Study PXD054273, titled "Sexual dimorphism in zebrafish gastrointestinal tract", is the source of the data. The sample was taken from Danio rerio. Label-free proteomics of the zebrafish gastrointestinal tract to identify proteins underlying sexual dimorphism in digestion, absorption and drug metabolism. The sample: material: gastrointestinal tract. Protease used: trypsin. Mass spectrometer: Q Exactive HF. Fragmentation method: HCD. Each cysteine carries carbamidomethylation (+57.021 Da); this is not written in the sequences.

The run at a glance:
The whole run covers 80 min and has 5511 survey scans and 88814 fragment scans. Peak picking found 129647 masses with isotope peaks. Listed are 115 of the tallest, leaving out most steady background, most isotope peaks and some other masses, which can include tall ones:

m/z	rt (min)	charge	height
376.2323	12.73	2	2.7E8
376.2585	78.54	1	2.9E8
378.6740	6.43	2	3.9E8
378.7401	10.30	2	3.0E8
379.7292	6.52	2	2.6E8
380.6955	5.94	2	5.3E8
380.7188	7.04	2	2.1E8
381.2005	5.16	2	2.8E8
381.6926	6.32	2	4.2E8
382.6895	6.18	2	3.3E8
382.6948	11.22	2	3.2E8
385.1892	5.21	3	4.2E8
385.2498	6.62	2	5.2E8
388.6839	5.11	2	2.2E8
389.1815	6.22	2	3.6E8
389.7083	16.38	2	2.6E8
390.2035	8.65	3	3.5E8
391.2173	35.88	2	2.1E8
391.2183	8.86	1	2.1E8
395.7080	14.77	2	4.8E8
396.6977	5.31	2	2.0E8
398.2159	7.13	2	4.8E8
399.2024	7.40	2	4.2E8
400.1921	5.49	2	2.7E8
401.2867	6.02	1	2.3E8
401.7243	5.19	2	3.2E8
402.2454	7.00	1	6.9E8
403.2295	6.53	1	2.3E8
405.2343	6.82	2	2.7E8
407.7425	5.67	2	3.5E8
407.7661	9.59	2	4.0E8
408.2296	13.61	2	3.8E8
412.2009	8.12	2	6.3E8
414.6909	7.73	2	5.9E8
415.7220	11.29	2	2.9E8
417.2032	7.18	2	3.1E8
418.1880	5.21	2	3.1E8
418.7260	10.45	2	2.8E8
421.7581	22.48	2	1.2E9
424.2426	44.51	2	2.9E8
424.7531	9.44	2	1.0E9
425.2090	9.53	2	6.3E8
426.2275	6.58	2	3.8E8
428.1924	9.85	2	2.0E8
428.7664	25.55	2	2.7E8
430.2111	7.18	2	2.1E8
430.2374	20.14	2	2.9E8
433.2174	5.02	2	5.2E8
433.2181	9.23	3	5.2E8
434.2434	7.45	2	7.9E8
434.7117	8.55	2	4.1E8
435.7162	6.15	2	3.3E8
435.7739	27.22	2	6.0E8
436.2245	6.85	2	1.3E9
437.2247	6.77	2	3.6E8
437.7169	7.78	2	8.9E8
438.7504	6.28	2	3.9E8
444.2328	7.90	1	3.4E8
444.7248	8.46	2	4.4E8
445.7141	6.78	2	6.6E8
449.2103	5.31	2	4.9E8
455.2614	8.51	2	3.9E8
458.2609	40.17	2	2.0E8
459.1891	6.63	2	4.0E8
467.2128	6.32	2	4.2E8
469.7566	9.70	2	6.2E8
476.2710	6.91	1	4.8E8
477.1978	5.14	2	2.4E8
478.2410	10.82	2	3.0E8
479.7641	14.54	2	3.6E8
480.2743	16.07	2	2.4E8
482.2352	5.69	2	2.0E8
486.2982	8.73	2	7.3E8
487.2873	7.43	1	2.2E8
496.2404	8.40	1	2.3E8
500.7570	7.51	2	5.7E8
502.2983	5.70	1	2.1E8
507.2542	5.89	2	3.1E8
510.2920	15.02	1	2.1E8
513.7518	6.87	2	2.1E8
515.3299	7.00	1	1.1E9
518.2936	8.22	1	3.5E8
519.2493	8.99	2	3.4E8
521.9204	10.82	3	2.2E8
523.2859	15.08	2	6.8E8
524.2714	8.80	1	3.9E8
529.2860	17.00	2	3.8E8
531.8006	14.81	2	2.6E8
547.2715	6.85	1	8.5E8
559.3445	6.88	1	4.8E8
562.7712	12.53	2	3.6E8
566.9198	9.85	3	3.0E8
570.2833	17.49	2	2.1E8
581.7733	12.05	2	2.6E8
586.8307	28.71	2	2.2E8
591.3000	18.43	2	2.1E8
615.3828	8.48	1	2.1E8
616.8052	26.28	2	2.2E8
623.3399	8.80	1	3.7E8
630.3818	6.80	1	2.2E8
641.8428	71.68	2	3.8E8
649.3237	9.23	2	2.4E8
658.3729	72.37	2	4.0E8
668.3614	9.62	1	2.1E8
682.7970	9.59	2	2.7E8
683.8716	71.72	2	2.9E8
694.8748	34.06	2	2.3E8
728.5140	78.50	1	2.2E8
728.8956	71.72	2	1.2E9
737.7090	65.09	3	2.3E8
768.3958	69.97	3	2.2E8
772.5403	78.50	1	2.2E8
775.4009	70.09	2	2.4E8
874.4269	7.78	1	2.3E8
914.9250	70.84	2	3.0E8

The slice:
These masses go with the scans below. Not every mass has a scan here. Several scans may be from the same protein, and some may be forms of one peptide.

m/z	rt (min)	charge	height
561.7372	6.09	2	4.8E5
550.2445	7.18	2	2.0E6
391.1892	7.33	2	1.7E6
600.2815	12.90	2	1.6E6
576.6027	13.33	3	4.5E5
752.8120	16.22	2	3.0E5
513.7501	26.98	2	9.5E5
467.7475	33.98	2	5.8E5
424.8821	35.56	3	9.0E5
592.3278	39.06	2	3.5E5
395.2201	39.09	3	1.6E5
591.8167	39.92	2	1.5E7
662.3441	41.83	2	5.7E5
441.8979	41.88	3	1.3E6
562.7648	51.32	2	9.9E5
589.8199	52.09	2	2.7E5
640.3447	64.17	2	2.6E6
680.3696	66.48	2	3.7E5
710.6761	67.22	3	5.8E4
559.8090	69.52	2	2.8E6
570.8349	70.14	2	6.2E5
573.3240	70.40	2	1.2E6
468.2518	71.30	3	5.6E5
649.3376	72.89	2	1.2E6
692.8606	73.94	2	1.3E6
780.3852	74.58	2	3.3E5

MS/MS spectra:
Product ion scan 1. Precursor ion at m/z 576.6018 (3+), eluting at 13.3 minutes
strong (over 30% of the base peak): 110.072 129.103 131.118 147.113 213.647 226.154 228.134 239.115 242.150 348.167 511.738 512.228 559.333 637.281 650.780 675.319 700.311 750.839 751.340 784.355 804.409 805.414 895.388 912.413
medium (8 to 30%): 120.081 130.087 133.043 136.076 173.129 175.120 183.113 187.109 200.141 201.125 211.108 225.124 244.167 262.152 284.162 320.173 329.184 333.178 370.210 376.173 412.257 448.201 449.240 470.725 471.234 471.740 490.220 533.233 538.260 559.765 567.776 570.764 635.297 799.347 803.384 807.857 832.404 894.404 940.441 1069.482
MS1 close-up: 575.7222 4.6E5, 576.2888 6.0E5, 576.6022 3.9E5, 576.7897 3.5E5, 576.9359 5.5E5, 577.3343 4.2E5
Putative peptide: LNTVCAEHQHFESR (99%)
Source protein: Unconventional myosin-Ib (myo1b, A0A8M1RIU5)
What each peak is: 175.120 is y1; 262.152 is y2; 538.260 is y4; 675.319 is y5; 803.384 is y6; 940.441 is y7; 470.725 is y7^2+; 1069.482 is y8; 570.764 is y9^2+; 650.780 is y10^2+; 700.311 is y11^2+; 750.839 is y12^2+; 807.857 is y13^2+; 228.134 is b2; 329.184 is b3; 799.347 is y13-17^2+; 211.108 is b2-17; 200.141 is a2; 110.072 is immonium H; 120.081 is immonium F; 133.043 is immonium C(cam); 751.340 is y12^2+ iso1

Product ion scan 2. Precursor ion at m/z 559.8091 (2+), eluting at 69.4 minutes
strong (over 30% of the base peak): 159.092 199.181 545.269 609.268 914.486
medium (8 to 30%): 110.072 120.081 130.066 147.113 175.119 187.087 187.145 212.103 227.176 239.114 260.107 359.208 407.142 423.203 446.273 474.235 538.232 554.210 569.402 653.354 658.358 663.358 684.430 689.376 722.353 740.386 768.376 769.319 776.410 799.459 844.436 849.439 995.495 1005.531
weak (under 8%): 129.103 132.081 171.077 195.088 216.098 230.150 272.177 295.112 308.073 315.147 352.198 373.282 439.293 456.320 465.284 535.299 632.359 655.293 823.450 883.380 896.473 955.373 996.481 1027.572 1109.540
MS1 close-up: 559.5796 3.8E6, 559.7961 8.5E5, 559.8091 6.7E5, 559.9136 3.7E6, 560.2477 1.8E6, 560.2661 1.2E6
Putative peptide: LGVWQNFVR (99%)
Source protein: Peroxiredoxin-like 2A (prxl2a, Q6PBP3)
What each peak is: 175.119 is y1; 535.299 is y4; 663.358 is y5; 849.439 is y6; 1005.531 is y8; 120.081 is immonium F; 159.092 is immonium W

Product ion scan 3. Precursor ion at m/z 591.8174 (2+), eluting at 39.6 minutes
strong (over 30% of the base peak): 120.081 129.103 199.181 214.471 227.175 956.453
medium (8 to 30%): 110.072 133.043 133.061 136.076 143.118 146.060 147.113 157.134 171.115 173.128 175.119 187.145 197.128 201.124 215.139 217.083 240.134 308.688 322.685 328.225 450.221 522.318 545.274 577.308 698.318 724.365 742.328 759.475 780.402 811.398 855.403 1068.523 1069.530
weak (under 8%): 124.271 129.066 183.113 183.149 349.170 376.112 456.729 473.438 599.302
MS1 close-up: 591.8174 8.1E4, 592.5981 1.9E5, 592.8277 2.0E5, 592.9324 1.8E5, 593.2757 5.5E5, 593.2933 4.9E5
Putative peptide: LITLYETSDK (99%)
Source protein: Superkiller complex protein 3 (skic3, E7F2R1)
What each peak is: 147.113 is y1; 349.170 is y3; 450.221 is y4; 742.328 is y6; 855.403 is y7; 956.453 is y8; 1069.530 is y9; 227.175 is b2; 328.225 is b3; 129.103 is y1-18; 199.181 is a2; 187.145 is int IT-28; 197.128 is int IT-18; 215.139 is int IT; 136.076 is immonium Y

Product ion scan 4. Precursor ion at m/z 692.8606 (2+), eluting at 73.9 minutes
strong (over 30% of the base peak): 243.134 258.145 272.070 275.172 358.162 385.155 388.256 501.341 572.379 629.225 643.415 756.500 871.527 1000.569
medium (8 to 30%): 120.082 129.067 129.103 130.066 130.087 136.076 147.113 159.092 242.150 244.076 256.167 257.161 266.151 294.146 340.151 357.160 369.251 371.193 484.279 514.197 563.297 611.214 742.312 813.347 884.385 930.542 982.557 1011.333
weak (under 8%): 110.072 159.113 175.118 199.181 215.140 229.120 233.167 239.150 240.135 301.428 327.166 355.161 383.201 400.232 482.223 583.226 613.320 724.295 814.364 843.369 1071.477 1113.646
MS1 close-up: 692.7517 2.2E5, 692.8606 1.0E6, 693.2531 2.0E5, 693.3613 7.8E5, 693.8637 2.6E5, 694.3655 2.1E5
Putative peptide: (-17.03)-QCLEDLAALIQK (99%)
Source protein: Unconventional myosin-Ib (myo1b, A0A8M1RIU5)
What each peak is: 147.113 is y1; 275.172 is y2; 388.256 is y3; 501.341 is y4; 572.379 is y5; 643.415 is y6; 756.500 is y7; 871.527 is y8; 1000.569 is y9; 1113.646 is y10; 272.070 is b2; 385.155 is b3; 514.197 is b4; 629.225 is b5; 742.312 is b6; 813.347 is b7; 884.385 is b8; 129.103 is y1-18; 130.087 is y1-17; 257.161 is y2-18; 258.145 is y2-17; 982.557 is y9-18; 611.214 is b5-18; 724.295 is b6-18; 244.076 is a2; 357.160 is a3; 215.140 is int LE-28; 229.120 is int DL; 242.150 is int IQ; 243.134 is int LE; 256.167 is int LAA; 340.151 is int LED-18; 358.162 is int LED; 369.251 is int LAAL; 371.193 is int DLAA

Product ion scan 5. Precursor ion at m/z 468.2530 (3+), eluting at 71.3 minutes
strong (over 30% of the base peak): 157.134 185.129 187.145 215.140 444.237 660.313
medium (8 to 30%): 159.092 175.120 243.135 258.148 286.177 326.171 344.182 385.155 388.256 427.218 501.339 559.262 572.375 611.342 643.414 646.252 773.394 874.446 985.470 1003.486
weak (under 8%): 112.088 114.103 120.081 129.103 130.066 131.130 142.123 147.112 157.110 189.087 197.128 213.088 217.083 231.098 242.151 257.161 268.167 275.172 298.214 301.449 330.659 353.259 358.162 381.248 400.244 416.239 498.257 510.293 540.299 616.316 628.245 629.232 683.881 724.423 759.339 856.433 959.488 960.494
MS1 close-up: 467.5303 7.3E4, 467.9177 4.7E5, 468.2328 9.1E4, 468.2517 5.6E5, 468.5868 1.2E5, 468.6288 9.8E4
Putative peptide: QCLEDLAALIQK isolated at M+1 (90%)
Source protein: Unconventional myosin-Ib (myo1b, A0A8M1RIU5)
What each peak is: 147.112 is y1; 275.172 is y2; 388.256 is y3; 501.339 is y4; 572.375 is y5; 643.414 is y6; 646.252 is b5; 759.339 is b6; 129.103 is y1-18; 257.161 is y2-18; 258.148 is y2-17; 385.155 is b3-17; 628.245 is b5-18

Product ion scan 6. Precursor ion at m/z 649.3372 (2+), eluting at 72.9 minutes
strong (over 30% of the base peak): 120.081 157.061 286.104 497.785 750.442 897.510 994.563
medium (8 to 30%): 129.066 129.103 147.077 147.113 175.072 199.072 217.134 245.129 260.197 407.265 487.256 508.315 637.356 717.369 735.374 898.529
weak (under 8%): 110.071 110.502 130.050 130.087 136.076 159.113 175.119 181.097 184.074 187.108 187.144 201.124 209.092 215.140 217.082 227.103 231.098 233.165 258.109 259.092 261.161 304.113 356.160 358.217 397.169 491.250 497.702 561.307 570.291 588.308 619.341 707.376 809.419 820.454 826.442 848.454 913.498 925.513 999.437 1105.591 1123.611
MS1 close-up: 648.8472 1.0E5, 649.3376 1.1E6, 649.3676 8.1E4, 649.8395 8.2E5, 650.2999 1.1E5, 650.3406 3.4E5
Putative peptide: SSEPFLETFLK (99%)
Source protein: Signal recognition particle receptor subunit beta (srprb, Q6DGW3)
What each peak is: 147.113 is y1; 260.197 is y2; 407.265 is y3; 508.315 is y4; 637.356 is y5; 750.442 is y6; 897.510 is y7; 994.563 is y8; 497.785 is y8^2+; 1123.611 is y9; 175.072 is b2; 304.113 is b3; 129.103 is y1-18; 130.087 is y1-17; 619.341 is y5-18; 1105.591 is y9-18; 157.061 is b2-18; 286.104 is b3-18; 147.077 is a2; 199.072 is int SE-18; 209.092 is int EP-18; 217.082 is int SE; 217.134 is int PF-28; 227.103 is int EP; 231.098 is int ET; 233.165 is int FL-28; 245.129 is int PF; 261.161 is int FL; 487.256 is int EPFL; 491.250 is int FLET; 588.308 is int PFLET; 735.374 is int PFLETF; 120.081 is immonium F

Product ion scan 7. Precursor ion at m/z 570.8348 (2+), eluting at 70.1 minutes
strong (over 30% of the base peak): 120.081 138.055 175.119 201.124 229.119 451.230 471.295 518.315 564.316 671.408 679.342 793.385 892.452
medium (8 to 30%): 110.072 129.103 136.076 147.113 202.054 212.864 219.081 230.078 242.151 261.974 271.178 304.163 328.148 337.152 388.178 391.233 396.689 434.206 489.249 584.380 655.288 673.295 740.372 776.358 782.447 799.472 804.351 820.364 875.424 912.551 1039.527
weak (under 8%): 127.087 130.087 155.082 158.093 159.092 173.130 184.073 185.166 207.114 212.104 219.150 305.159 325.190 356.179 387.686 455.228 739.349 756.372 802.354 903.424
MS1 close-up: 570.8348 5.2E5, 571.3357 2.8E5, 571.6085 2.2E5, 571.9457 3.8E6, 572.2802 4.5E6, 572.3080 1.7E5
Putative peptide: DLLQSLPNLK (99%)
Source protein: Glyoxylate reductase/hydroxypyruvate reductase (zgc:136493, F1QW85)
What each peak is: 147.113 is y1; 471.295 is y4; 584.380 is y5; 671.408 is y6; 799.472 is y7; 912.551 is y8; 229.119 is b2; 129.103 is y1-18; 130.087 is y1-17; 782.447 is y7-17; 391.233 is y7-18^2+; 201.124 is a2; 325.190 is int LPN

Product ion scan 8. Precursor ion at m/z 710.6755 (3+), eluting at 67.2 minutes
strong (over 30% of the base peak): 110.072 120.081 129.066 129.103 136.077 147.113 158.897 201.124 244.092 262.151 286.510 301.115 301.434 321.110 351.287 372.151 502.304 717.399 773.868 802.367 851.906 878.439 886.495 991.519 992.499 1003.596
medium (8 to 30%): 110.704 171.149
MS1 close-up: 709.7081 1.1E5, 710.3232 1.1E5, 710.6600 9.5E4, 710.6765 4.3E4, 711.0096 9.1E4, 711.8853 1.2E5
Putative peptide: no peptide assigned

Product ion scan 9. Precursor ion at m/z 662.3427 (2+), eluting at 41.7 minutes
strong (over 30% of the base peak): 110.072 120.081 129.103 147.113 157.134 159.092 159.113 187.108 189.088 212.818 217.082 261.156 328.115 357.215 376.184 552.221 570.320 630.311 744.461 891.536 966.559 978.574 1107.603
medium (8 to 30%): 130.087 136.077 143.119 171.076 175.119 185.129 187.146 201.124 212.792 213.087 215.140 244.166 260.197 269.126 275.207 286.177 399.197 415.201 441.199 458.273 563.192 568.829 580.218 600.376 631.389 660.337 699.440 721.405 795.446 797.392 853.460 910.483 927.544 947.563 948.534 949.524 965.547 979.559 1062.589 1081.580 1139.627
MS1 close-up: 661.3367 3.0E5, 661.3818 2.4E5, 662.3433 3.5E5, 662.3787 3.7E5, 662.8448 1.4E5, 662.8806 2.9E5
Putative peptide: SEESFIENLKK (99%)
Source protein: Unconventional myosin-Ib (myo1b, A0A8M1RIU5)
What each peak is: 147.113 is y1; 275.207 is y2; 631.389 is y5; 744.461 is y6; 891.536 is y7; 978.574 is y8; 1107.603 is y9; 217.082 is b2; 580.218 is b5; 129.103 is y1-18; 130.087 is y1-17; 328.115 is b3-18; 189.088 is a2; 120.081 is immonium F

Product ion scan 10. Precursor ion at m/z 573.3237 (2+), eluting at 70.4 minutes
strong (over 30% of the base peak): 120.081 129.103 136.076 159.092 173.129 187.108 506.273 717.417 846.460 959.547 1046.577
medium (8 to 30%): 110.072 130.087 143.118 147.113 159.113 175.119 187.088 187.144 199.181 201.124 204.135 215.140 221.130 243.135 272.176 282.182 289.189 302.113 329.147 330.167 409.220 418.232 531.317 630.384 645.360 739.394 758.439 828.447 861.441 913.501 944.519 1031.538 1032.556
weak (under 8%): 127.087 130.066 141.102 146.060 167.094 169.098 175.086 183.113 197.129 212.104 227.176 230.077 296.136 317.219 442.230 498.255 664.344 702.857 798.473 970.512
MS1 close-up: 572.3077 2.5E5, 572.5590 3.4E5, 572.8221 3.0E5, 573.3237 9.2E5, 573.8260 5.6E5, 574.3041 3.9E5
Putative peptide: VSLESVLEAAK (99%)
Source protein: Peroxiredoxin-like 2A (prxl2a, Q6PBP3)
What each peak is: 147.113 is y1; 289.189 is y3; 418.232 is y4; 531.317 is y5; 630.384 is y6; 717.417 is y7; 846.460 is y8; 959.547 is y9; 1046.577 is y10; 187.108 is b2; 129.103 is y1-18; 130.087 is y1-17; 201.124 is y2-17; 828.447 is y8-18; 169.098 is b2-18; 282.182 is b3-18; 498.255 is b5-18; 159.113 is a2; 215.140 is int LE-28; 243.135 is int LE; 330.167 is int SLE

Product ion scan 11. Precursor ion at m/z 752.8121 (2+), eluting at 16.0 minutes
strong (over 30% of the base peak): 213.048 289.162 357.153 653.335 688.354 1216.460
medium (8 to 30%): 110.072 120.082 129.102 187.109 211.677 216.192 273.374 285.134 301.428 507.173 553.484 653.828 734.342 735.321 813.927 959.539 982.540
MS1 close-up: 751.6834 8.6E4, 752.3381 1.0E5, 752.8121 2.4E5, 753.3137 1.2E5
Putative peptide: EAADYSEESSFNR (60%); else something else (40%)
Source protein: Uncharacterized protein zmp:0000001145 (zmp:0000001145, A0AC58JTW5), if the peptide is right
What each peak is: 289.162 is y2; 1216.460 is b11; 120.082 is immonium F

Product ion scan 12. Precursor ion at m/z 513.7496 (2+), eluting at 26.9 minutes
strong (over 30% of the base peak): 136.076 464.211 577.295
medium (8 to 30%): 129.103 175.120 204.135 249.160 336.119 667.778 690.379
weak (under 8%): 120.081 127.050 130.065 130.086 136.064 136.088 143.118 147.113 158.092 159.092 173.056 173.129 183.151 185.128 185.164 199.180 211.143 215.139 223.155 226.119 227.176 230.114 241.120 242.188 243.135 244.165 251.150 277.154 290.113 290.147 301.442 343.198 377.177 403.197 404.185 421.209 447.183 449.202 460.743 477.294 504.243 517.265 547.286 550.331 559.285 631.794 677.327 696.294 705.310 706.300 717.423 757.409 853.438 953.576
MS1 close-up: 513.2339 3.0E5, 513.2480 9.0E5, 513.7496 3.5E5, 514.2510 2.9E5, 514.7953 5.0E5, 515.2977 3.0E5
Putative peptide: GDYLLSSDR isolated at M+1 (99%)
Source protein: Unconventional myosin-Ib (myo1b, A0A8M1RIU5)
What each peak is: 175.120 is y1; 290.147 is y2; 377.177 is y3; 464.211 is y4; 577.295 is y5; 690.379 is y6; 853.438 is y7; 173.056 is b2; 336.119 is b3; 449.202 is b4; 158.092 is y1-17; 447.183 is y4-17; 559.285 is y5-18; 421.209 is a4; 504.243 is p-18^2+; 199.180 is int LL-28; 227.176 is int LL; 249.160 is int YL-28; 277.154 is int YL; 136.076 is immonium Y

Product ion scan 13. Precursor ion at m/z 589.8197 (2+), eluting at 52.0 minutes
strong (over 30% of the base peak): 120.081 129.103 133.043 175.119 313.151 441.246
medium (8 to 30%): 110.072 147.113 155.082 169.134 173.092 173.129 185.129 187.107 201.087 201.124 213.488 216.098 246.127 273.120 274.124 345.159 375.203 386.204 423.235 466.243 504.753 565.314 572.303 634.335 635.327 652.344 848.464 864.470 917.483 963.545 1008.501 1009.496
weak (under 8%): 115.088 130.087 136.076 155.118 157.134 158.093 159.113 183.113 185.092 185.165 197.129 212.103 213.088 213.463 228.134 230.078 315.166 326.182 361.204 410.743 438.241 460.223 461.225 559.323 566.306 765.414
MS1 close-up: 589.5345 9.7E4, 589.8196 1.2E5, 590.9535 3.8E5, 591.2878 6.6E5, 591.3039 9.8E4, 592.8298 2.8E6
Putative peptide: SQVVVAAWYR (90%)
Source protein: Unconventional myosin-Ib (myo1b, A0A8M1RIU5)
What each peak is: 175.119 is y1; 765.414 is y6; 864.470 is y7; 963.545 is y8; 216.098 is b2; 315.166 is b3; 158.093 is y1-17; 136.076 is immonium Y

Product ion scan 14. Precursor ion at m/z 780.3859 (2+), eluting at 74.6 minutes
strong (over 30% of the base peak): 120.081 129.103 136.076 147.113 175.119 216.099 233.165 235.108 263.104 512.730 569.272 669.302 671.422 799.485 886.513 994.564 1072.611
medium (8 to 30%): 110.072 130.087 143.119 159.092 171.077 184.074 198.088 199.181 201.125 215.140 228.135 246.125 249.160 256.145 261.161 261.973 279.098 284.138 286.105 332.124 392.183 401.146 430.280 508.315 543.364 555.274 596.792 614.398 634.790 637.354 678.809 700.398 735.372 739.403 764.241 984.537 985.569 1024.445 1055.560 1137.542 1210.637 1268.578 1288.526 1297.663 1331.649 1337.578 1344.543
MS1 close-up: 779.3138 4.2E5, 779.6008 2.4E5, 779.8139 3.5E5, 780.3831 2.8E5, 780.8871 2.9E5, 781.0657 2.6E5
Against scan 6, this peptide measures about 262.10 Da heavier. Shared peaks include that scan's y1, y4, y5 and y8.
Putative peptide: DFSSEPFLETFLK (99%)
Source protein: Signal recognition particle receptor subunit beta (srprb, Q6DGW3)
What each peak is: 147.113 is y1; 508.315 is y4; 637.354 is y5; 994.564 is y8; 1210.637 is y10; 1297.663 is y11; 263.104 is b2; 129.103 is y1-18; 130.087 is y1-17; 332.124 is b3-18; 235.108 is a2; 735.372 is int PFLETF; 120.081 is immonium F

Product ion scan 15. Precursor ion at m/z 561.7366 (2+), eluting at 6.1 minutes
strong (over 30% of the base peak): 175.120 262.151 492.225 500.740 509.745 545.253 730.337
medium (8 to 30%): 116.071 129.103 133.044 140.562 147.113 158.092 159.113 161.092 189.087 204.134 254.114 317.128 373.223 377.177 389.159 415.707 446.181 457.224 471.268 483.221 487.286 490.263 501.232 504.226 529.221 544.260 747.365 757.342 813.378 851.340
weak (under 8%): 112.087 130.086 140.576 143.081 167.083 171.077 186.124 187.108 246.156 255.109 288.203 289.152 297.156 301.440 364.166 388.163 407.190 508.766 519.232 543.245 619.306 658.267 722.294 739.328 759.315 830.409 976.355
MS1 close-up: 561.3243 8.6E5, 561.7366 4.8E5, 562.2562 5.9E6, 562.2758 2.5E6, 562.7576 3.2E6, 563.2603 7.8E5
Putative peptide: DRPCETCGK (90%)
Source protein: DNA-directed RNA polymerase subunit (polr3a, A0A8M9PWI3)
What each peak is: 147.113 is y1; 204.134 is y2; 364.166 is y3; 851.340 is y7; 504.226 is y8^2+; 529.221 is b4; 658.267 is b5; 759.315 is b6; 976.355 is b8; 129.103 is y1-18; 130.086 is y1-17; 186.124 is y2-18; 187.108 is y2-17; 255.109 is b2-17; 112.087 is immonium R-17; 133.044 is immonium C(cam)

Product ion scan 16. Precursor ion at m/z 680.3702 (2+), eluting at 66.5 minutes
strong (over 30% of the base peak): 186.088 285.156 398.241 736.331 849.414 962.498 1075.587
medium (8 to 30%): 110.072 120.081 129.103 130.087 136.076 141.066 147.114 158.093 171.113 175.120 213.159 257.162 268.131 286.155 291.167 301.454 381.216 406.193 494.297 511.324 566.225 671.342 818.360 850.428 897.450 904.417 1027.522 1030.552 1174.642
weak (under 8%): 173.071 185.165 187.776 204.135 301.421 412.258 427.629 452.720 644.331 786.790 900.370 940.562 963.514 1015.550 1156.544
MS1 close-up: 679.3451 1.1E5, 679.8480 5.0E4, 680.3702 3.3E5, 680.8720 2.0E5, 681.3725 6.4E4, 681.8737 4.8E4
Putative peptide: NAVLLLGLCDSGK (99%)
Source protein: Signal recognition particle receptor subunit beta (srprb, Q6DGW3)
What each peak is: 147.114 is y1; 204.135 is y2; 291.167 is y3; 406.193 is y4; 566.225 is y5; 736.331 is y7; 849.414 is y8; 962.498 is y9; 1075.587 is y10; 1174.642 is y11; 186.088 is b2; 285.156 is b3; 398.241 is b4; 511.324 is b5; 129.103 is y1-18; 130.087 is y1-17; 268.131 is b3-17; 381.216 is b4-17; 494.297 is b5-17; 158.093 is a2; 257.162 is a3; 171.113 is int AV; 185.165 is int VL-28; 213.159 is int VL

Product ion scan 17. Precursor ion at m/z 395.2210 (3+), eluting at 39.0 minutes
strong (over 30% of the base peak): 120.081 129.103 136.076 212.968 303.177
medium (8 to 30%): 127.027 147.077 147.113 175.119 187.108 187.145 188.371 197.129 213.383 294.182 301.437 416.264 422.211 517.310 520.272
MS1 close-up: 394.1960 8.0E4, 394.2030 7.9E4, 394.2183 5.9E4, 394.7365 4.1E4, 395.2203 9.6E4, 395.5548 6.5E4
Putative peptide: KIYDFTIQR (95%)
Source protein: Unconventional myosin-Ib (myo1b, A0A8M1RIU5)
What each peak is: 175.119 is y1; 303.177 is y2; 416.264 is y3; 517.310 is y4; 520.272 is b4; 120.081 is immonium F; 136.076 is immonium Y

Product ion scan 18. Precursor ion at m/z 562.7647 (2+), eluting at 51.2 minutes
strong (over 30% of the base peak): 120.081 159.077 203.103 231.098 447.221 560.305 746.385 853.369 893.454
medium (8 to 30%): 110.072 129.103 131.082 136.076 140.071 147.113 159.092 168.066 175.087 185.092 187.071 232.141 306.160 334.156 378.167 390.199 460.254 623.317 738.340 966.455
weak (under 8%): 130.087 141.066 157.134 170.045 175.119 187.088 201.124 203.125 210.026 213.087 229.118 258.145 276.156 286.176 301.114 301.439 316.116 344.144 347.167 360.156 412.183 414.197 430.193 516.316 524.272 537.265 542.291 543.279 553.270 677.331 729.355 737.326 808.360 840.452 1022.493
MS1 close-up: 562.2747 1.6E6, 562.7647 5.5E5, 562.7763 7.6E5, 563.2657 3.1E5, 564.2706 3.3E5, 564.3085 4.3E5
Putative peptide: SALDDYLDGR (99%)
Source protein: Superkiller complex protein 3 (skic3, E7F2R1)
What each peak is: 175.119 is y1; 232.141 is y2; 347.167 is y3; 460.254 is y4; 623.317 is y5; 738.340 is y6; 853.369 is y7; 966.455 is y8; 159.077 is b2; 141.066 is b2-18; 131.082 is a2; 344.144 is int LDD; 136.076 is immonium Y
Probably mixed in: TEFWLGNEK (2+, m/z 562.27): 147.113 is y1; 231.098 is b2; 276.156 is y2; 378.167 is b3; 390.199 is y3; 447.221 is y4; 560.305 is y5; 677.331 is b5; 746.385 is y6; 893.454 is y7; 1022.493 is y8

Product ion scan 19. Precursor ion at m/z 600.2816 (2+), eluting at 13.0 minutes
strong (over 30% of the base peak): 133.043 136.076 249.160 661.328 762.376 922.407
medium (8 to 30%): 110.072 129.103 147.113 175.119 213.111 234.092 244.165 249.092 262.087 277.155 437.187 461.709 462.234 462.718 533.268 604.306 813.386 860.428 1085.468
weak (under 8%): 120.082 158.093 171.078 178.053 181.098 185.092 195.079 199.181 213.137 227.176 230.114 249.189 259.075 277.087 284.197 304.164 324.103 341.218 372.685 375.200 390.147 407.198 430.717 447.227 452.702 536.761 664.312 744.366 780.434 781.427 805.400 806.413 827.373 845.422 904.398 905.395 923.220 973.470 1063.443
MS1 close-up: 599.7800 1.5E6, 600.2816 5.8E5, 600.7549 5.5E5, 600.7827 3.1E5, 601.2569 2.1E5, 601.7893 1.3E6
Putative peptide: LYCTGAASAER isolated at M+1 (99%)
Source protein: Unconventional myosin-Ib (myo1b, A0A8M1RIU5)
What each peak is: 175.119 is y1; 304.164 is y2; 375.200 is y3; 462.234 is y4; 533.268 is y5; 604.306 is y6; 661.328 is y7; 762.376 is y8; 922.407 is y9; 461.709 is y9^2+; 1085.468 is y10; 277.155 is b2; 437.187 is b3; 158.093 is y1-17; 744.366 is y8-18; 372.685 is y8-18^2+; 904.398 is y9-18; 452.702 is y9-18^2+; 249.160 is a2; 230.114 is int TGA; 234.092 is int CT-28; 262.087 is int CT; 324.103 is int YC; 390.147 is int CTGA; 133.043 is immonium C(cam); 136.076 is immonium Y; 905.395 is y9-18 iso1

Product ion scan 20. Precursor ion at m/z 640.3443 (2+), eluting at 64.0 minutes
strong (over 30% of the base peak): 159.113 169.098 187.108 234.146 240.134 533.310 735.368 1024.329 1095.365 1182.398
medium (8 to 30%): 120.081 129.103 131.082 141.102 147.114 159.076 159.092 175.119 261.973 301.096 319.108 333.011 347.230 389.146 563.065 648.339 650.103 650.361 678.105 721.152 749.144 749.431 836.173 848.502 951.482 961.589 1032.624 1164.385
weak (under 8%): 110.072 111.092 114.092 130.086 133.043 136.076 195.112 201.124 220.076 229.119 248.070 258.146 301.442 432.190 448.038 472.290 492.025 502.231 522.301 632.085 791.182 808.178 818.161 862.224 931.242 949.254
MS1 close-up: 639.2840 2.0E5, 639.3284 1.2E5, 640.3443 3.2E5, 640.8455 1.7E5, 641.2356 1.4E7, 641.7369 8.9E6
Putative peptide: CSALVVQSFIR (99%)
Source protein: Unconventional myosin-Ib (myo1b, A0A8M1RIU5)
What each peak is: 175.119 is y1; 522.301 is y4; 650.361 is y5; 749.431 is y6; 848.502 is y7; 961.589 is y8; 1032.624 is y9; 248.070 is b2; 319.108 is b3; 432.190 is b4; 472.290 is y8-18^2+; 301.096 is b3-18; 133.043 is a1; 220.076 is a2; 120.081 is immonium F

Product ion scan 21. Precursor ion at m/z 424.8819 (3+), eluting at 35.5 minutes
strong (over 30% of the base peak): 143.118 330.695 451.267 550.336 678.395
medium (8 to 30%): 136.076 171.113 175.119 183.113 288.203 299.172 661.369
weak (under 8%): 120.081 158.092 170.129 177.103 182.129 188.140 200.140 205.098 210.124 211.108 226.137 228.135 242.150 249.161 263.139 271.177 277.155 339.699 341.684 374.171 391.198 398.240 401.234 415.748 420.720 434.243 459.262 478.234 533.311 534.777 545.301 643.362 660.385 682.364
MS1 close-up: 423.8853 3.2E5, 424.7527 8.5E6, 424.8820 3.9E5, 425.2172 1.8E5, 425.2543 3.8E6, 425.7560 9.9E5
Putative peptide: GFLDGTHQELR (90%)
Source protein: Unconventional myosin-Ib (myo1b, A0A8M1RIU5)
What each peak is: 175.119 is y1; 288.203 is y2; 545.301 is y4; 682.364 is y5; 341.684 is y5^2+; 420.720 is y7^2+; 478.234 is y8^2+; 534.777 is y9^2+; 205.098 is b2; 158.092 is y1-17; 271.177 is y2-17; 177.103 is a2; 120.081 is immonium F

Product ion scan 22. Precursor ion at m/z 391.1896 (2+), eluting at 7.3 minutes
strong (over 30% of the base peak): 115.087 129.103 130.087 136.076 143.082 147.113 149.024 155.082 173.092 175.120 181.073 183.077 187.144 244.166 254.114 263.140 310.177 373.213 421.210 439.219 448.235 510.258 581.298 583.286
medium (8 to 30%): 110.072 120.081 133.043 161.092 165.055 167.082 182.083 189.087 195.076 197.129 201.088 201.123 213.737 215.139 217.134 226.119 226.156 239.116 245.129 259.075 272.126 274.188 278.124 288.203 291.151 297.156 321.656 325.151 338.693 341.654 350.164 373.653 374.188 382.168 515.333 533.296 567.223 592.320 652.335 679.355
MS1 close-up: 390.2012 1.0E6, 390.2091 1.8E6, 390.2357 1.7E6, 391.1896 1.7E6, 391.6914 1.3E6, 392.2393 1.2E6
Putative peptide: EAAAEYK (99%)
Source protein: Superkiller complex protein 3 (skic3, E7F2R1)
What each peak is: 147.113 is y1; 310.177 is y2; 439.219 is y3; 510.258 is y4; 581.298 is y5; 291.151 is y5^2+; 652.335 is y6; 201.088 is b2; 272.126 is b3; 129.103 is y1-18; 130.087 is y1-17; 421.210 is y3-18; 183.077 is b2-18; 254.114 is b3-18; 325.151 is b4-18; 173.092 is a2; 136.076 is immonium Y

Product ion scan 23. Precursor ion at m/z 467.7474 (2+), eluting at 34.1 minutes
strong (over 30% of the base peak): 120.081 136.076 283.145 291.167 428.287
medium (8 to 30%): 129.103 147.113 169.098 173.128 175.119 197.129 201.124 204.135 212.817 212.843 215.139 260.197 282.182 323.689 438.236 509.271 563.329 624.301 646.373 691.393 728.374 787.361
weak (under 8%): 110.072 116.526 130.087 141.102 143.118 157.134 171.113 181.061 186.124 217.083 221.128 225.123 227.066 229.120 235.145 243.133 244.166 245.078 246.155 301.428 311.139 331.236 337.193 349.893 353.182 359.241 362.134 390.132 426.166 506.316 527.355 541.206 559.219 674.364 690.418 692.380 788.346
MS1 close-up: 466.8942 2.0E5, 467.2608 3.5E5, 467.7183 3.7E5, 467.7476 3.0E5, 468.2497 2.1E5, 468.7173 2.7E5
Putative peptide: EDYVPALK (99%)
Source protein: Superkiller complex protein 3 (skic3, E7F2R1)
What each peak is: 147.113 is y1; 260.197 is y2; 331.236 is y3; 428.287 is y4; 527.355 is y5; 690.418 is y6; 245.078 is b2; 129.103 is y1-18; 130.087 is y1-17; 227.066 is b2-18; 390.132 is b3-18; 217.083 is a2; 282.182 is int PAL; 136.076 is immonium Y

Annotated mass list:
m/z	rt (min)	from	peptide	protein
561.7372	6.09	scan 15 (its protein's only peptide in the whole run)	DRPCETCGK	polr3a (rests on one peptide)
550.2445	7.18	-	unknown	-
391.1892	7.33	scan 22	EAAAEYK	skic3
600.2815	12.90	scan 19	LYCTGAASAER isolated at M+1	myo1b
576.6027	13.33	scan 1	LNTVCAEHQHFESR	myo1b
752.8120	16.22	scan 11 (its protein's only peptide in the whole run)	EAADYSEESSFNR (uncertain)	Uncharacterized protein zmp:0000001145 (A0AC58JTW5), if the peptide is right (rests on one peptide)
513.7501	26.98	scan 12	GDYLLSSDR isolated at M+1	myo1b
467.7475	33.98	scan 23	EDYVPALK	skic3
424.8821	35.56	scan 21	GFLDGTHQELR	myo1b
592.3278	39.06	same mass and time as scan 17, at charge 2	KIYDFTIQR	myo1b
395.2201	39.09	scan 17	KIYDFTIQR	myo1b
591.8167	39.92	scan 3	LITLYETSDK	skic3
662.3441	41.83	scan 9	SEESFIENLKK	myo1b
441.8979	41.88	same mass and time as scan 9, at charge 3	SEESFIENLKK	myo1b
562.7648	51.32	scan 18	SALDDYLDGR	skic3
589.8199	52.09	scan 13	SQVVVAAWYR	myo1b
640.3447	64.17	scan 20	CSALVVQSFIR	myo1b
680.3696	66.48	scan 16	NAVLLLGLCDSGK	srprb
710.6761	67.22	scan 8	unknown	-
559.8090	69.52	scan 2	LGVWQNFVR	prxl2a
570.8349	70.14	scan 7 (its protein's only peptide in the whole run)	DLLQSLPNLK	Glyoxylate reductase/hydroxypyruvate reductase (F1QW85) (rests on one peptide)
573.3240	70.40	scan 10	VSLESVLEAAK	prxl2a
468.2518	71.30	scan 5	QCLEDLAALIQK isolated at M+1	myo1b
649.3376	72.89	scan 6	SSEPFLETFLK	srprb
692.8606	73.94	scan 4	(-17.03)-QCLEDLAALIQK	myo1b
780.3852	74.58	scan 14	DFSSEPFLETFLK	srprb

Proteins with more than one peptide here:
- Scans 1, 4, 5, 9, 12, 13, 17, 19, 20 and 21: 9 peptides of Unconventional myosin-Ib (myo1b, A0A8M1RIU5). These scans cover residues 24-34, 476-489, 699-710, 727-736, 749-759, 894-902, 931-941, 1087-1095 and 1103-1113 of its 1165 residues.
- Scans 2 and 10: 2 peptides of Peroxiredoxin-like 2A (prxl2a, Q6PBP3). These scans cover residues 145-153 and 196-206 of its 212 residues.
- Scans 3, 18, 22 and 23: 4 peptides of Superkiller complex protein 3 (skic3, E7F2R1). These scans cover residues 122-131, 663-669, 675-682 and 694-703 of its 1585 residues.
- Scans 6, 14 and 16: 3 peptides of Signal recognition particle receptor subunit beta (srprb, Q6DGW3). These scans cover residues 11-23 and 61-73 of its 266 residues.